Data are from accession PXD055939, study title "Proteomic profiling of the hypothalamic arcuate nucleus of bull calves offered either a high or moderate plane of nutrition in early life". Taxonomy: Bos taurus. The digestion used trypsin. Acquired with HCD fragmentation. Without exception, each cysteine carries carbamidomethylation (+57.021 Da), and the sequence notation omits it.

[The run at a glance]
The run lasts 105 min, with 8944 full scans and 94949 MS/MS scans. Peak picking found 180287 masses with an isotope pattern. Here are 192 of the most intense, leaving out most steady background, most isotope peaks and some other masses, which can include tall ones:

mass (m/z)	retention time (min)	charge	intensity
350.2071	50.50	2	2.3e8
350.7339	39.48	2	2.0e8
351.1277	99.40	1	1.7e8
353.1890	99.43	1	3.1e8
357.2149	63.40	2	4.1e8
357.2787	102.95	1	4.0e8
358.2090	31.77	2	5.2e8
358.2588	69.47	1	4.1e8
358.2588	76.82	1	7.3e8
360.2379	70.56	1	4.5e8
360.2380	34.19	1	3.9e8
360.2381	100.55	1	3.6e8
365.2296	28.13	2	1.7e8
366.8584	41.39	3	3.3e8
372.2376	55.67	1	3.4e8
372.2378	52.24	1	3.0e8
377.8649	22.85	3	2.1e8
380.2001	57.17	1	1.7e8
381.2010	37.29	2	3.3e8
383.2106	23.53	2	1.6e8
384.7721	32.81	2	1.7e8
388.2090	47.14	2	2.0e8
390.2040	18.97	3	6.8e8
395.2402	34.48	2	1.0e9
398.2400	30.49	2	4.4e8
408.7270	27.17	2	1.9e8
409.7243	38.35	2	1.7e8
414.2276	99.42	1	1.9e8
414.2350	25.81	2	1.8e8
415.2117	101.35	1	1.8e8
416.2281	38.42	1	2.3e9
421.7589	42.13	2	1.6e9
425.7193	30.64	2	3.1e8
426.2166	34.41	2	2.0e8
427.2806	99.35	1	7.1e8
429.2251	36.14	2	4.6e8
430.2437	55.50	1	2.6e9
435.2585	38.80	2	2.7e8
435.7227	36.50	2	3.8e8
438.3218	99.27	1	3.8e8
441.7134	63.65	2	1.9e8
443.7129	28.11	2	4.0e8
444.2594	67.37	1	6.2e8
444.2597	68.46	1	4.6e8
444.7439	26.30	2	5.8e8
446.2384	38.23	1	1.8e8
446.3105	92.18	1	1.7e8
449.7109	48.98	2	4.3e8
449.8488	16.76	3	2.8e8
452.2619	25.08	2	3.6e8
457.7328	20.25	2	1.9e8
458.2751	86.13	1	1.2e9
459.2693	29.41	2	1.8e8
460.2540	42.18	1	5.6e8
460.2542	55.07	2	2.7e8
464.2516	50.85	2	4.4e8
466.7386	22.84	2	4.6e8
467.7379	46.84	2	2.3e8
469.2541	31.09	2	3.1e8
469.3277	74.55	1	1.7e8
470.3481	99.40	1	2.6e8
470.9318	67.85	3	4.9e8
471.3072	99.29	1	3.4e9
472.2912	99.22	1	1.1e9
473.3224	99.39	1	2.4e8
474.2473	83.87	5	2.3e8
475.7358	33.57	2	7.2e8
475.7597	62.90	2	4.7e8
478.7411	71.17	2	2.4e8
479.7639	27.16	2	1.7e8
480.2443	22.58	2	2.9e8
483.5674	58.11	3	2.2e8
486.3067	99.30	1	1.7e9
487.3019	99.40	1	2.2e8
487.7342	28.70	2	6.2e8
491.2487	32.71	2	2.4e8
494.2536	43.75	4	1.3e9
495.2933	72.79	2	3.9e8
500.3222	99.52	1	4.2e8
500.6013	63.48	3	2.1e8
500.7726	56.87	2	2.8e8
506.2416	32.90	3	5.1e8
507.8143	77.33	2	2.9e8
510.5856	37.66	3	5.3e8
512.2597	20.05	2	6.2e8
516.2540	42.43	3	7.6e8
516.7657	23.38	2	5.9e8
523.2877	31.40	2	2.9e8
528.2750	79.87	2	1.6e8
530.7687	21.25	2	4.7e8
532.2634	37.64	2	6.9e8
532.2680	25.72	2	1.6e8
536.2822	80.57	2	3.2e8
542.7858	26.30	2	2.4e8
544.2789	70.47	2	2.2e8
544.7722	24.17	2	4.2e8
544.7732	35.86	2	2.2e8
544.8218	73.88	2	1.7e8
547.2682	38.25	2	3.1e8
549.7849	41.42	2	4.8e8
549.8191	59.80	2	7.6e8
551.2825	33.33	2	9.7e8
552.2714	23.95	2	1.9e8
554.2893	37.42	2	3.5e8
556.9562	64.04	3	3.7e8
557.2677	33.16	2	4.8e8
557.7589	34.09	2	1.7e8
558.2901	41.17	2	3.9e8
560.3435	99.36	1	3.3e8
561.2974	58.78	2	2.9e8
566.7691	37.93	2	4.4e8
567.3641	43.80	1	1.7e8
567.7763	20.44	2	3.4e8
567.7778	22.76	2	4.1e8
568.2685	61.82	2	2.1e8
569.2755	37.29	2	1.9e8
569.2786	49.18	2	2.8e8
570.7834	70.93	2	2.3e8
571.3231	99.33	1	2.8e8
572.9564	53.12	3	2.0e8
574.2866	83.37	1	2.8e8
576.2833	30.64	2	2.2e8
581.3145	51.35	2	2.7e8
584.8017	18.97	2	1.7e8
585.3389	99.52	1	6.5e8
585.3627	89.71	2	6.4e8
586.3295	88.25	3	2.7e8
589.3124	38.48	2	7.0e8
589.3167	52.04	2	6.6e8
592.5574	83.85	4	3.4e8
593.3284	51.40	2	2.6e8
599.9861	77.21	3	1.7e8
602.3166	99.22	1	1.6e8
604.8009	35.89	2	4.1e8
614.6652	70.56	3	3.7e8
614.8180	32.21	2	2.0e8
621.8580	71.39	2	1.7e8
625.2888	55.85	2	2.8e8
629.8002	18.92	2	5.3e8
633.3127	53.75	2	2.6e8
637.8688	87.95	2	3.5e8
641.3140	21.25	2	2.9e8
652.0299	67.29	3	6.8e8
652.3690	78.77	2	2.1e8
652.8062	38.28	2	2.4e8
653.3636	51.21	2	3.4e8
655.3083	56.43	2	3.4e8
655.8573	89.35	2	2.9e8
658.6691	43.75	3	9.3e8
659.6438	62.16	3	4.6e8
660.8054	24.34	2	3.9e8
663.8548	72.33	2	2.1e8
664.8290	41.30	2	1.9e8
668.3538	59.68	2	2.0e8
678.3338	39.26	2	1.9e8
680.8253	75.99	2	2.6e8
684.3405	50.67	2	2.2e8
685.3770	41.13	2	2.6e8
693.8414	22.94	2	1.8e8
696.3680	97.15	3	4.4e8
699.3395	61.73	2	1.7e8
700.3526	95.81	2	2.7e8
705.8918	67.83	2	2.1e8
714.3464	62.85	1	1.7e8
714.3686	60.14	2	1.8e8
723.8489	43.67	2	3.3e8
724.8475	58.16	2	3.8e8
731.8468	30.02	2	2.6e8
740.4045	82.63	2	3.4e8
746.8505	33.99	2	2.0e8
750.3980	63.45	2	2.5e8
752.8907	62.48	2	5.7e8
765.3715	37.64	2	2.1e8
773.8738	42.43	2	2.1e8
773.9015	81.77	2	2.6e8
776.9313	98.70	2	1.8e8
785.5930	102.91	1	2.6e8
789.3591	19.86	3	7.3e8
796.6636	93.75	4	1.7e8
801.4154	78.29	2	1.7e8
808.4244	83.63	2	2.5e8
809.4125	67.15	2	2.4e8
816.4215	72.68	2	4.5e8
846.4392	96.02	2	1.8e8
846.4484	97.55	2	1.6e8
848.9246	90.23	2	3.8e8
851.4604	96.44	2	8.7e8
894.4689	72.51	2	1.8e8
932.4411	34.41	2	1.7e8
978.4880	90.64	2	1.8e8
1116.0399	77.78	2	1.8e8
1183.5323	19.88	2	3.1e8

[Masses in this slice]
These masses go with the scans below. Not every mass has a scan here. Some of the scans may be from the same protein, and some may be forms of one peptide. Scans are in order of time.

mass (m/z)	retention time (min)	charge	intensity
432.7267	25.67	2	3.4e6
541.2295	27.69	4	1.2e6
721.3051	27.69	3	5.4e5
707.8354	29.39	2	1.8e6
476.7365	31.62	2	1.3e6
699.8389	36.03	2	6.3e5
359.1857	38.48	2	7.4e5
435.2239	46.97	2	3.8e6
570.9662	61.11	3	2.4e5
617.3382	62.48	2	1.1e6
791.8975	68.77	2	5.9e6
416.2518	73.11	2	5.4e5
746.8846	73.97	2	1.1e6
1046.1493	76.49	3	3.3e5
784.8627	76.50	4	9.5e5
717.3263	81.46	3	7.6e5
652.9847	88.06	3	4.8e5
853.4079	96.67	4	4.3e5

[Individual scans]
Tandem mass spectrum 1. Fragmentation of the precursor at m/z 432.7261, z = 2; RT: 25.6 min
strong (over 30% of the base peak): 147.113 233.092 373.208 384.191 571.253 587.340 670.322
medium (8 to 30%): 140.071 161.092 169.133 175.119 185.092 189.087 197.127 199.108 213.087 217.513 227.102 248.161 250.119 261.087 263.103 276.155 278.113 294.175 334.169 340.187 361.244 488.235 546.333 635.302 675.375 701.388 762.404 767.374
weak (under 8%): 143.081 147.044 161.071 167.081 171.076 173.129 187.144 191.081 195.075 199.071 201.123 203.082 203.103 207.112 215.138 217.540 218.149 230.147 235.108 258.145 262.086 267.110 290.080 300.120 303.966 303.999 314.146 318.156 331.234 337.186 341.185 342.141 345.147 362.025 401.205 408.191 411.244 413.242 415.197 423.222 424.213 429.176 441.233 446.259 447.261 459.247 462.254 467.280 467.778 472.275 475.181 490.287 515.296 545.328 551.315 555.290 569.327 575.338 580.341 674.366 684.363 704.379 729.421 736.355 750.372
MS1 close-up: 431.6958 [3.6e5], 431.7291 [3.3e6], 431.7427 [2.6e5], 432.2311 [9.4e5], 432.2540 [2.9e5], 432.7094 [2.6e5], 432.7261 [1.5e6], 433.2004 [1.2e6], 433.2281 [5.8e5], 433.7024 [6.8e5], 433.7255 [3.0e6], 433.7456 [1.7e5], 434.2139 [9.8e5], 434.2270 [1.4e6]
Peaks accounted for: 147.113: y1+ +K; 248.161: y2+ +T; 361.244: y3+ +L; 490.287: y4+ +E; 587.340: y5+ +P; 294.175: y5++; 701.388: y6+ +N; 278.113: b2+ +YN; 230.147: y2-H2O+; 472.275: y4-H2O+; 569.327: y5-H2O+; 684.363: y6-NH3+; 261.087: b2-NH3+; 250.119: a2+; 424.213: prec-NH3++; 340.187: int(PEL); 441.233: int(PELT)
Potential peptides:
1. YNPELTK, 0.99
Probable second peptide in the scan: ETFDPEK/2 at m/z 433.20, with 276.155: y2+; 373.208: y3+; 488.235: y4+; 635.302: y5+; 736.355: y6+

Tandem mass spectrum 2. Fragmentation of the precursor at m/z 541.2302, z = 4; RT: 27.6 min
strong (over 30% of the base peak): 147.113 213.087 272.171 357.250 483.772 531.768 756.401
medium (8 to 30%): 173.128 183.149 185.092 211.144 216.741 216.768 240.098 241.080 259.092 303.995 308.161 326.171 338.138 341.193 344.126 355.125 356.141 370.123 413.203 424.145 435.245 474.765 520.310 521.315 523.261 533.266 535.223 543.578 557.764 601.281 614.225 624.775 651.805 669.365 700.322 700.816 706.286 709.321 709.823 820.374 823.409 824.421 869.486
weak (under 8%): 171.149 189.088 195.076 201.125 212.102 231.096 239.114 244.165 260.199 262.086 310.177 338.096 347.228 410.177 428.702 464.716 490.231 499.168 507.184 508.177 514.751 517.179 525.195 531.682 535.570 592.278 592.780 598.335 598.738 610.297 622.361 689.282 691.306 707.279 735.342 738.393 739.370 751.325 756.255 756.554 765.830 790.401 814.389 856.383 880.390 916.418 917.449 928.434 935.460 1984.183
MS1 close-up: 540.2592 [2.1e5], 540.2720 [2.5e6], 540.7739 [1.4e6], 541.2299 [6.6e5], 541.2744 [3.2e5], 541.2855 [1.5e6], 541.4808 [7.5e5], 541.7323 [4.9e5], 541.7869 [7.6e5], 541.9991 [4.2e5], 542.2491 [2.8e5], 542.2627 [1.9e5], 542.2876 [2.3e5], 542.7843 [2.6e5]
Peaks accounted for: 147.113: y1+ +K; 310.177: y2+ +Y; 814.389: y6+; 928.434: y7+ +N; 464.716: y7++; 557.764: y9++ +SV; 601.281: y10++ +S; 651.805: y11++ +T; 709.321: y12++ +D; 259.092: b2+ +EE; 517.179: b4+ +EE; 614.225: b5+ +P; 592.278: y10-H2O++; 700.322: y12-H2O++; 700.816: y12-NH3++; 765.830: y13-H2O++; 241.080: b2-H2O+; 370.123: b3-H2O+; 499.168: b4-H2O+; 231.096: a2+; 592.780: y10-H2O++ isotope; 709.823: y12++ isotope
Potential peptides:
1. EEEEPMDTSSVNHTEHYK, 0.99

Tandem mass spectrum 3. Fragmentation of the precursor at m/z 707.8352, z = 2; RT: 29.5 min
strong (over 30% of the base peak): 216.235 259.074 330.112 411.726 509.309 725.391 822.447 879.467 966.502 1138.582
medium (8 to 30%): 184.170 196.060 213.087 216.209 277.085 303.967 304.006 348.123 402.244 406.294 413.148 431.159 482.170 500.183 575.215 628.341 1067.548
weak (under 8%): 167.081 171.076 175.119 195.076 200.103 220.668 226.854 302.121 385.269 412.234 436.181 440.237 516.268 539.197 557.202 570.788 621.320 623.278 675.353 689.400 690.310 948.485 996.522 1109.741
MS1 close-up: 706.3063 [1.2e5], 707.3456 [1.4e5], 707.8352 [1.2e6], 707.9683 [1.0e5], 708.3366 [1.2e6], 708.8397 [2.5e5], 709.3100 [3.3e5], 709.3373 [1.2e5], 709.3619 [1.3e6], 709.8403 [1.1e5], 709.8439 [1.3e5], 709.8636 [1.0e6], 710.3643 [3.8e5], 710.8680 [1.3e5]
Peaks accounted for: 175.119: y1+ +R; 402.244: y4+ +GGL; 628.341: y6+ +PE; 725.391: y7+ +P; 822.447: y8+ +P; 411.726: y8++; 879.467: y9+ +G; 440.237: y9++; 966.502: y10+ +S; 1067.548: y11+ +T; 1138.582: y12+ +A; 277.085: b2+ +EM(ox); 348.123: b3+ +A; 948.485: y10-H2O+; 213.087: b2-CH4SO+; 259.074: b2-H2O+; 330.112: b3-H2O+; 431.159: b4-H2O+; 575.215: b6-H2O+
Potential peptides:
1. EM(ox)ATSGPPPEGGLR, 0.99

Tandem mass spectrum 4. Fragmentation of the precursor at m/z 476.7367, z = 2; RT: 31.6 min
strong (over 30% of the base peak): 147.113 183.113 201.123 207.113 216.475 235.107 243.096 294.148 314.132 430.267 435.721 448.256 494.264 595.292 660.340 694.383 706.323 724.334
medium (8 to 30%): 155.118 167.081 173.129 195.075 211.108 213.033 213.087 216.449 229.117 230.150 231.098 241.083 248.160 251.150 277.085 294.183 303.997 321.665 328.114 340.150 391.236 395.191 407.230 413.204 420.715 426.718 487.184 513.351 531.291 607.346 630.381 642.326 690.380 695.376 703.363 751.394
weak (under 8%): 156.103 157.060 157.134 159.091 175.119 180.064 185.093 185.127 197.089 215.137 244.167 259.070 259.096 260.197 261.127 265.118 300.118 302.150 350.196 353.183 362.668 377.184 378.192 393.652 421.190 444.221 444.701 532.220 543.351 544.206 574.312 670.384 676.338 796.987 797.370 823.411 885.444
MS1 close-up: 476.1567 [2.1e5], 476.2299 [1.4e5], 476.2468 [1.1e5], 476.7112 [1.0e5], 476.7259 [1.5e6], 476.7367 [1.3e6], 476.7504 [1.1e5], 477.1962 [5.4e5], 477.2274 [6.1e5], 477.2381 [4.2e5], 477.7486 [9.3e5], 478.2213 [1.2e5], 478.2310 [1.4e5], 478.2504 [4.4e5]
Peaks accounted for: 147.113: y1+ +K; 294.148: y2+ +M(ox); 407.230: y3+ +L; 494.264: y4+ +S; 607.346: y5+ +I; 694.383: y6+ +S; 823.411: y7+ +E; 259.096: b2+ +EE; 230.150: y2-CH4SO+; 430.267: y4-CH4SO+; 543.351: y5-CH4SO+; 630.381: y6-CH4SO+; 241.083: b2-H2O+; 328.114: b3-H2O+; 231.098: a2+
Potential peptides:
1. EESISLM(ox)K, 0.99

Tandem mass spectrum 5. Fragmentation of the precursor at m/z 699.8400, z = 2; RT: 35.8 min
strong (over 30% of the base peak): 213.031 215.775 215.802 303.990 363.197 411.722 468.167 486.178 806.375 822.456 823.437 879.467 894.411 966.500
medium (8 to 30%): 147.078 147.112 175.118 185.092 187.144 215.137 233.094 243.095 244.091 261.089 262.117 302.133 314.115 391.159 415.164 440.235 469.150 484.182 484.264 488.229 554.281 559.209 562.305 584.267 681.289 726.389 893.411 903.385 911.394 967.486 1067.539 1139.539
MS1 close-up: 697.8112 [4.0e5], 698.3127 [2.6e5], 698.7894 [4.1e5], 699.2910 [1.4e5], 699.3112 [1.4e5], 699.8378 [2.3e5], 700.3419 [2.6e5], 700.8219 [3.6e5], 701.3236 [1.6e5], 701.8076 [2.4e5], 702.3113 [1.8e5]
Relative to scan 3, the neutral mass is about 15.99 Da lighter. Shared peaks include scan 3's y1+, y8+, y8++, y9+, y9++, y10+ and y11+. Moved by the same mass: that scan's b2+ to 261.089.
Peaks accounted for: 175.118: y1+ +R; 363.197: y7++; 822.456: y8+ +P; 411.722: y8++; 879.467: y9+ +G; 440.235: y9++; 966.500: y10+ +S; 1067.539: y11+ +T; 261.089: b2+ +EM; 314.115: b3-H2O+; 415.164: b4-H2O+; 559.209: b6-H2O+; 233.094: a2+; 244.091: int(EGG)
Potential peptides:
1. EMATSGPPPEGGLR, 0.99

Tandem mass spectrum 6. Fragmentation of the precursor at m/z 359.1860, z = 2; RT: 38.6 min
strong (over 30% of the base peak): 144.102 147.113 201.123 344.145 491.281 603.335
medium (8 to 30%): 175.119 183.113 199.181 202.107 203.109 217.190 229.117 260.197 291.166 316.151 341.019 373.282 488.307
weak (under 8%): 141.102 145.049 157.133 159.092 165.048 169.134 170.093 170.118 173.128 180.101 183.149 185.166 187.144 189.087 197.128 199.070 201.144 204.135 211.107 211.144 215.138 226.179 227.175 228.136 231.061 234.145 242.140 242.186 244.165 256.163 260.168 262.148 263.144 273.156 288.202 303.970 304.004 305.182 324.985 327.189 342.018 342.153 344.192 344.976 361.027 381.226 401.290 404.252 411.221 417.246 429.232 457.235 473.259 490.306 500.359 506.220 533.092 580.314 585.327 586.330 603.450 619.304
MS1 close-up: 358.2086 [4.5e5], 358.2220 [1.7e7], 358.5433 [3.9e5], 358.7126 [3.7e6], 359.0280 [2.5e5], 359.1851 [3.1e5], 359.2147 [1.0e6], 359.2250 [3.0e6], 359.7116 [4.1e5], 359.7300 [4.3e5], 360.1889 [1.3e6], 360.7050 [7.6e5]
Peaks accounted for: -
Potential peptides: no confident match

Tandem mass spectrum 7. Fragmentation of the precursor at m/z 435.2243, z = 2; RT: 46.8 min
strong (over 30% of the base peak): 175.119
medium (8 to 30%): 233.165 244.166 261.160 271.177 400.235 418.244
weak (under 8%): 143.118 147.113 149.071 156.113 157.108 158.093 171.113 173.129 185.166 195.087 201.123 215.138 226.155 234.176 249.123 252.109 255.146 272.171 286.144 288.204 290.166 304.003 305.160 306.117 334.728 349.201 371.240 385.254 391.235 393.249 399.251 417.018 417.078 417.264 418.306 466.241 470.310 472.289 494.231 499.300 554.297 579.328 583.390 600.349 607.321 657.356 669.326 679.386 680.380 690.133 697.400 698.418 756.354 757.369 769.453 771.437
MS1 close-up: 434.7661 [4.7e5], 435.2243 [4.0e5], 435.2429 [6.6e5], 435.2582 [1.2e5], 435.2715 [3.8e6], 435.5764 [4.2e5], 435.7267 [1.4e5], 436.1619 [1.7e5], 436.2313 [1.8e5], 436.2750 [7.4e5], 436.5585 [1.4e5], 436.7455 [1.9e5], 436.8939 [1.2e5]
Peaks accounted for: -
Potential peptides: unknown
Seems to contain ions of: VADIVVPR/2 at m/z 434.77, with 171.113: b2+; 175.119: y1+; 272.171: y2+; 371.240: y3+; 470.310: y4+; 583.390: y5+; 698.418: y6+; 769.453: y7+

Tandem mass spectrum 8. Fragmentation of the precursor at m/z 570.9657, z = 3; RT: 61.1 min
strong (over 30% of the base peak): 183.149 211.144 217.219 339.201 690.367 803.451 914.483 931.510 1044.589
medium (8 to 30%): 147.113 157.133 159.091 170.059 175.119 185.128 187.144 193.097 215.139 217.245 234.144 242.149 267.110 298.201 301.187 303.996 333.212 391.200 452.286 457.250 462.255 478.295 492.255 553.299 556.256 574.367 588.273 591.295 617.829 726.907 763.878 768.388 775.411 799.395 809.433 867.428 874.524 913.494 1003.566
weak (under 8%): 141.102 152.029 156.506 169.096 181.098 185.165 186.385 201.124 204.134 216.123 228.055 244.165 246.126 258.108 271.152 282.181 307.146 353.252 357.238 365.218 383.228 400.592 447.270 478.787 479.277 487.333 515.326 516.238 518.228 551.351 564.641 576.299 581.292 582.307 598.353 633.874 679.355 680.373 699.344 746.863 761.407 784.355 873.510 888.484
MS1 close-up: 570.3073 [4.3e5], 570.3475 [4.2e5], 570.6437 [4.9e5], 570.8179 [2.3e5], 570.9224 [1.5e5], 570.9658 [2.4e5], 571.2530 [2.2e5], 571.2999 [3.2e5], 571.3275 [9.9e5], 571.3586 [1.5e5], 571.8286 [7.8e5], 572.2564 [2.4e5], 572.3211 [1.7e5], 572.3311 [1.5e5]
Peaks accounted for: 147.113: y1+ +K; 447.270: y4+ +SGR; 576.299: y5+ +E; 775.411: y7+ +AQ; 888.484: y8+ +L; 582.307: y10++ +FQ; 617.829: y11++ +A; 763.878: y13++ +EY; 799.395: y14++ +A; 185.128: b2+ +IA; 690.367: y12-H2O++; 157.133: a2+
Potential peptides:
1. IAEYAFQLAQESGRK, 0.90

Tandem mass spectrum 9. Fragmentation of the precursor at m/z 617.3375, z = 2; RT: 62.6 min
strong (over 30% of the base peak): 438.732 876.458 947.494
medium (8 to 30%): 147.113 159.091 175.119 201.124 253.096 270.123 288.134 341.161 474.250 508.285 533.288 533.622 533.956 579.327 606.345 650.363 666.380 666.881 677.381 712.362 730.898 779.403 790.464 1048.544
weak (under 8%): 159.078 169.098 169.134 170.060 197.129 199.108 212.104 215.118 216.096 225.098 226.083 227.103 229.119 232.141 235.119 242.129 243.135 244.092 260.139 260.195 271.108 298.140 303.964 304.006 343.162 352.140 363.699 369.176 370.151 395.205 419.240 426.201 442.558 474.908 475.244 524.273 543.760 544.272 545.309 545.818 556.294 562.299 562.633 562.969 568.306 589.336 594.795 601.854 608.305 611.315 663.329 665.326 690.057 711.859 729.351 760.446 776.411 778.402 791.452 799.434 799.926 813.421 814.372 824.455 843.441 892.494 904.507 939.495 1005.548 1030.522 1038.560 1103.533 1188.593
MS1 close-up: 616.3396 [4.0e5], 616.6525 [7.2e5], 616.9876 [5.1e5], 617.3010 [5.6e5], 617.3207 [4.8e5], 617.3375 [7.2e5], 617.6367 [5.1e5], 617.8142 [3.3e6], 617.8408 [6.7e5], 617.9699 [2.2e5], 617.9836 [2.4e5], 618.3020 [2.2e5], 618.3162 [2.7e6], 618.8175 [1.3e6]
Peaks accounted for: 147.113: y1+ +K; 260.195: y2+ +L; 606.345: y6+; 677.381: y7+ +A; 790.464: y8+ +L; 904.507: y9+ +N; 1005.548: y10+ +T; 229.119: b2+ +DL; 426.201: b4-H2O+; 201.124: a2+
Potential peptides:
1. DLTNLASSTALK, 0.90
Probable second peptide in the scan: WTAPEAALYGR/2 at m/z 617.82, with 175.119: y1+; 232.141: y2+; 288.134: b2+; 395.205: y3+; 508.285: y4+; 579.327: y5+; 650.363: y6+; 779.403: y7+; 876.458: y8+; 947.494: y9+; 1048.544: y10+

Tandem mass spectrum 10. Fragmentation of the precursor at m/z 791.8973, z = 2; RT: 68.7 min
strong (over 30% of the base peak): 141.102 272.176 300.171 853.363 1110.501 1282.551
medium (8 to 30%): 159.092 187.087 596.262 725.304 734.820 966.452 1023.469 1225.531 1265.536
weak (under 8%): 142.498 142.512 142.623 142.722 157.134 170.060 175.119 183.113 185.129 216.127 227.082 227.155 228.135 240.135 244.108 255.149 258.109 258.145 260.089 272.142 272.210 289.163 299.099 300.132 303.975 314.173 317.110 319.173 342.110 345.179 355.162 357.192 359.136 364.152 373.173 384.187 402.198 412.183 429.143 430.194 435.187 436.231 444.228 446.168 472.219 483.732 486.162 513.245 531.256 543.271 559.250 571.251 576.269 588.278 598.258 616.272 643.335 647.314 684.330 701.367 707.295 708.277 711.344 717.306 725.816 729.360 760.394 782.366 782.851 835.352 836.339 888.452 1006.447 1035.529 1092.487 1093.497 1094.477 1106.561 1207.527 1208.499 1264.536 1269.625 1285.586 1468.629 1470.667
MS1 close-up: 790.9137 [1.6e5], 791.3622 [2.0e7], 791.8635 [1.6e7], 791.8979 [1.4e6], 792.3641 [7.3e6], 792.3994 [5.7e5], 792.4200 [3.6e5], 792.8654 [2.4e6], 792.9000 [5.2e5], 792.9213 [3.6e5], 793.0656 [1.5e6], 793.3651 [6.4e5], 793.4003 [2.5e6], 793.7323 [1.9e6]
Compared with scan 8, this peptide measures about 128.10 Da lighter. Recurring here: that scan's b2+. Moved by the same mass: scan 8's y4+ to 319.173 (y3+ here), y7+ to 647.314 (y6+ here), y8+ to 760.394 (y7+ here).
Peaks accounted for: 175.119: y1+ +R; 319.173: y3+ +SG; 576.269: y5+ +QE; 647.314: y6+ +A; 760.394: y7+ +L; 888.452: y8+ +Q; 1035.529: y9+ +F; 1106.561: y10+ +A; 1269.625: y11+ +Y; 185.129: b2+ +IA; 314.173: b3+ +E; 559.250: y5-NH3+; 157.134: a2+
Potential peptides:
1. IAEYAFQLAQESGR, 0.90

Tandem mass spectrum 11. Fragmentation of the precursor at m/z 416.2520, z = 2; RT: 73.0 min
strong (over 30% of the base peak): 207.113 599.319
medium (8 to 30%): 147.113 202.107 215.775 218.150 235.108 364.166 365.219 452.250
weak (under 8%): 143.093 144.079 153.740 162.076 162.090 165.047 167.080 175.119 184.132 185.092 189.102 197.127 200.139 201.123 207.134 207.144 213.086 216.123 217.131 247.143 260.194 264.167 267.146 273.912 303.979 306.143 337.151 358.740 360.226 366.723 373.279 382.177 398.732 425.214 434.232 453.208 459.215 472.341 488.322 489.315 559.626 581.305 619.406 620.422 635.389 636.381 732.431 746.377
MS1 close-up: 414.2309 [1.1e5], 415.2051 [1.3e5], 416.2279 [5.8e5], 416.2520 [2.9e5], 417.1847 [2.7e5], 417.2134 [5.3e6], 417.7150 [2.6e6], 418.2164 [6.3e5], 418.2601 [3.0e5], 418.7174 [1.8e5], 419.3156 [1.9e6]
Peaks accounted for: 147.113: y1+ +K; 260.194: y2+ +I; 373.279: y3+ +L; 472.341: y4+ +V; 619.406: y5+ +F; 358.740: y6++ +P; 213.086: b2+ +DP; 459.215: b4+ +FV; 185.092: a2+
Potential peptides:
1. DPFVLIK, 0.90

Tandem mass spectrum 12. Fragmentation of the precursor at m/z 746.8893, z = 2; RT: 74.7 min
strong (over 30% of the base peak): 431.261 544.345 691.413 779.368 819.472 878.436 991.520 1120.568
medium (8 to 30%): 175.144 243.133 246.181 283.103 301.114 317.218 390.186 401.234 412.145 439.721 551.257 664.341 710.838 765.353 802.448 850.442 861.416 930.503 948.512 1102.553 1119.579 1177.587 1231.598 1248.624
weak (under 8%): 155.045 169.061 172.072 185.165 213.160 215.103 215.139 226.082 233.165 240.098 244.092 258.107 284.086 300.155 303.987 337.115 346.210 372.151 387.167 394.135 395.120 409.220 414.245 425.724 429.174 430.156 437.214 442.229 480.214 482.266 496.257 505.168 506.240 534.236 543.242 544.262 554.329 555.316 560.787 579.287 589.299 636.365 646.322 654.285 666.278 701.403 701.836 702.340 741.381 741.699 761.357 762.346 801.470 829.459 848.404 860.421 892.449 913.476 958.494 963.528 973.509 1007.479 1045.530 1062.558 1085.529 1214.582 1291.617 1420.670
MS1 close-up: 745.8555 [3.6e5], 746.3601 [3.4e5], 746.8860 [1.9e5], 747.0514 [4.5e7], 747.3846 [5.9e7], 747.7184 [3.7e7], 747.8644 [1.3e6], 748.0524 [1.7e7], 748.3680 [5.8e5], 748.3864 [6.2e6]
Peaks accounted for: -
Potential peptides: no peptide assigned

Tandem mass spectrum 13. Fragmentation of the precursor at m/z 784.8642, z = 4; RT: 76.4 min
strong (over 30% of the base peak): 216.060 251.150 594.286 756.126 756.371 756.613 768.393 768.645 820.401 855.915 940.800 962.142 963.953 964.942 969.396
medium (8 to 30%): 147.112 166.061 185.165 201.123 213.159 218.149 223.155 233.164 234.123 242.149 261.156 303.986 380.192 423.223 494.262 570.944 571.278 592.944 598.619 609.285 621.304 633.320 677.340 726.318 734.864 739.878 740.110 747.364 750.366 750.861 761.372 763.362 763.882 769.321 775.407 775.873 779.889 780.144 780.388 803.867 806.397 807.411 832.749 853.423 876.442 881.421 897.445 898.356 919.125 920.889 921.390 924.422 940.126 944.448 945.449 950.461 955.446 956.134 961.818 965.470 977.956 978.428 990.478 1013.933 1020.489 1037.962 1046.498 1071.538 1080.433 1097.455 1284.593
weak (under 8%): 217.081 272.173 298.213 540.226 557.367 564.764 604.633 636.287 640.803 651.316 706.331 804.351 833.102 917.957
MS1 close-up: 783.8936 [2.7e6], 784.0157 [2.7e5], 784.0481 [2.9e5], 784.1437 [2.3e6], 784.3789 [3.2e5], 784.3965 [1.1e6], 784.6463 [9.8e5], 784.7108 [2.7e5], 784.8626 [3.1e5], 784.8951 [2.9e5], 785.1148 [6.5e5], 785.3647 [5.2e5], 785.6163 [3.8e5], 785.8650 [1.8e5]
Peaks accounted for: 147.112: y1+ +K; 423.223: y3+ +FE; 494.262: y4+ +A; 609.285: y5+ +D; 769.321: y6+ +C; 898.356: y7+ +E; 969.396: y8+ +A; 1097.455: y9+ +Q; 924.422: y25+++; 251.150: b2+ +HI; 594.286: b5+ +DID; 990.478: b9+; 677.340: b12++ +HIL; 734.864: b13++ +D; 763.362: b14++ +G; 820.401: b15++ +N; 855.915: b16++ +A; 570.944: b16+++; 604.633: b17+++ +T; 963.953: b18++ +D; 1020.489: b19++ +L; 1080.433: y9-NH3+; 540.226: y9-H2O++; 897.445: b17-H2O++; 955.446: b18-NH3++; 223.155: a2+; 571.278: b16+++ isotope
Potential peptides:
1. HIDIDPNNAHILDGNATDLQAECDAFEK, 0.98

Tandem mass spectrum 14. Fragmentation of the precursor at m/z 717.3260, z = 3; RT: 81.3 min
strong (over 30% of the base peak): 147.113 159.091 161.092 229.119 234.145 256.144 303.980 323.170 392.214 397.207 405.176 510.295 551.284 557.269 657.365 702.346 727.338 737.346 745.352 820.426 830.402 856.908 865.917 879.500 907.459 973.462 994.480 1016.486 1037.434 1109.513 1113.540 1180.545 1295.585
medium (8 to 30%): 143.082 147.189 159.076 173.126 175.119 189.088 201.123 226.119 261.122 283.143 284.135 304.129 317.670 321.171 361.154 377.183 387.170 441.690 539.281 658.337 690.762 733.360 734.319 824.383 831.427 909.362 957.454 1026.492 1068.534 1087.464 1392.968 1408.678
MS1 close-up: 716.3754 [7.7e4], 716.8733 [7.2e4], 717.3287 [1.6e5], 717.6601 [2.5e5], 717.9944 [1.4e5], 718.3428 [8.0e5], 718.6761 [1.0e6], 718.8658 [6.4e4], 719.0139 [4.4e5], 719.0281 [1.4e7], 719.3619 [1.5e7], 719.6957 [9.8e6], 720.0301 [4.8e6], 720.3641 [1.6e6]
Peaks accounted for: 147.113: y1+ +K; 234.145: y2+ +S; 161.092: y3++ +S; 392.214: y4+ +A; 539.281: y5+ +F; 702.346: y6+ +Y; 830.402: y7+ +Q; 1016.486: y8+ +W; 1113.540: y9+ +P; 557.269: y9++; 189.088: b2+ +ST; 909.362: b8+; 1037.434: b9+ +Q; 159.091: imm(W)
Potential peptides:
1. STDFGHTYQPWQYFASSK, 0.99

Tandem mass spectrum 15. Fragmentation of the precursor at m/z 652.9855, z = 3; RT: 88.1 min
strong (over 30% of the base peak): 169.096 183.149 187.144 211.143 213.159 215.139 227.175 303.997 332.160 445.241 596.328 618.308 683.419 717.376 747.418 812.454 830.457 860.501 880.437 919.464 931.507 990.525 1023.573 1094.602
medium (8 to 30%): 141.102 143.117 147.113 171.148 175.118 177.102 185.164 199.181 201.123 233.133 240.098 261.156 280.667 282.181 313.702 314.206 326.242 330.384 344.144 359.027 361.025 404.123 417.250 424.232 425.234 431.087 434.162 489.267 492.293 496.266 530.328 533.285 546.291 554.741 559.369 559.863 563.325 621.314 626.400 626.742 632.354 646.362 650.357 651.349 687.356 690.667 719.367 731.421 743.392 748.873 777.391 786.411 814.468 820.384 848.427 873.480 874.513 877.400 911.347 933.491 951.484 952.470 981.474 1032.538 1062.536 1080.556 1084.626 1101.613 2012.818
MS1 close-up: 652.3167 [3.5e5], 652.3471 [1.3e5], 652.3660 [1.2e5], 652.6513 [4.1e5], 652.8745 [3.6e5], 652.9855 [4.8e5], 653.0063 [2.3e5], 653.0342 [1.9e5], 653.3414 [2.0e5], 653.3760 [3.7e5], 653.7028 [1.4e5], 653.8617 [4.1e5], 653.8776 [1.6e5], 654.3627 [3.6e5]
Peaks accounted for: -
Potential peptides: unassigned
Seems to contain ions of: LPAYLTIQMVR/2 at m/z 652.87, with 175.118: y1+; 211.143: b2+; 282.181: b3+; 445.241: b4+; 533.285: y4+; 747.418: y6+; 860.501: y7+; 1094.602: y9+

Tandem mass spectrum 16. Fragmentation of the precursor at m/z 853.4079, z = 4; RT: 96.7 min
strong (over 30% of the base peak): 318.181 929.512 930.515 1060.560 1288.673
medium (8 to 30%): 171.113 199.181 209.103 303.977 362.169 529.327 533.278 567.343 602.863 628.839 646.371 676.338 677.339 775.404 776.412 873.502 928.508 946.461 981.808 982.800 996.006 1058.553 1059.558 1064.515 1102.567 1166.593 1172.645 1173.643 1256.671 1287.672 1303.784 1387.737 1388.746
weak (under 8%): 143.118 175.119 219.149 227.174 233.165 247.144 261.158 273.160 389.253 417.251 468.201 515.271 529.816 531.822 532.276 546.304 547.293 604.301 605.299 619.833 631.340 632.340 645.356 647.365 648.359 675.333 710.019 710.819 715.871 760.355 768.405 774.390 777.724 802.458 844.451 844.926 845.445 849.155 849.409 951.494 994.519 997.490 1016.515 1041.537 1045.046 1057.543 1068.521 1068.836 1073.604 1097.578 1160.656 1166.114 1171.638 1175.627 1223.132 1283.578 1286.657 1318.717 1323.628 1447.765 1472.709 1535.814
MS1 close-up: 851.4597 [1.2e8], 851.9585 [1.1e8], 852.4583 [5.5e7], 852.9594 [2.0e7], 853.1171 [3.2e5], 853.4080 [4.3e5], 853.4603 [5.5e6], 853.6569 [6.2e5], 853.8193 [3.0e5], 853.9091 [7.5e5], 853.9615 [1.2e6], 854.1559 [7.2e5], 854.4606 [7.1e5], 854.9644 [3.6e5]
Peaks accounted for: 175.119: y1+ +R; 1172.645: y10+; 715.871: y12++ +EE; 946.461: y17++; 996.006: y18++ +V; 1064.515: y19++ +H; 710.019: y19+++; 981.808: y26+++; 209.103: b2+ +HA; 468.201: b4+ +CV; 1283.578: b11+; 710.819: b12++ +H; 760.355: b13++ +V; 849.155: prec-NH3++++; 849.409: prec-NH3++++ isotope
Potential peptides:
1. HACVPVDFEEVHVSSTADEEDIRNAIMAIR, 0.90

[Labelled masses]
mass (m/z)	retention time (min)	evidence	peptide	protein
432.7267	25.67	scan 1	YNPELTK	AGPAT5
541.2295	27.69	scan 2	EEEEPMDTSSVNHTEHYK	HNRNPR
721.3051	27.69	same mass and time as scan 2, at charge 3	EEEEPMDTSSVNHTEHYK	HNRNPR
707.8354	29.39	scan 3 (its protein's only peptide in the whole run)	EM(ox)ATSGPPPEGGLR	SVIP (rests on one peptide)
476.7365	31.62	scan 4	EESISLM(ox)K	SMC3
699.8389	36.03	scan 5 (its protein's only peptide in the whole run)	EMATSGPPPEGGLR	SVIP (rests on one peptide)
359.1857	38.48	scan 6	not assigned	-
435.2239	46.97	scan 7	not assigned	-
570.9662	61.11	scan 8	IAEYAFQLAQESGRK	IDH3G
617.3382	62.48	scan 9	DLTNLASSTALK	LAMA5
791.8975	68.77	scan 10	IAEYAFQLAQESGR	IDH3G
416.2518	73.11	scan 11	DPFVLIK	CCAR1
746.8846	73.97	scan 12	not assigned	-
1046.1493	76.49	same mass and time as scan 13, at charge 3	HIDIDPNNAHILDGNATDLQAECDAFEK	GNPDA2
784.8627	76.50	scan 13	HIDIDPNNAHILDGNATDLQAECDAFEK	GNPDA2
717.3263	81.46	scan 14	STDFGHTYQPWQYFASSK	LAMA5
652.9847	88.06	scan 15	not assigned	-
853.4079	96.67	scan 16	HACVPVDFEEVHVSSTADEEDIRNAIMAIR	IDH3G

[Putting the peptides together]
- Scans 8, 10 and 16: 3 peptides of Isocitrate dehydrogenase [NAD] subunit gamma, mitochondrial (IDH3G, Q58CP0). These scans cover residues 78-107 and 199-213 of its 392 residues.
- Scans 9 and 14: 2 peptides of Laminin subunit alpha-5 (LAMA5, A0A3Q1MA79). These scans cover residues 169-186 and 2743-2754 of its 3686 residues.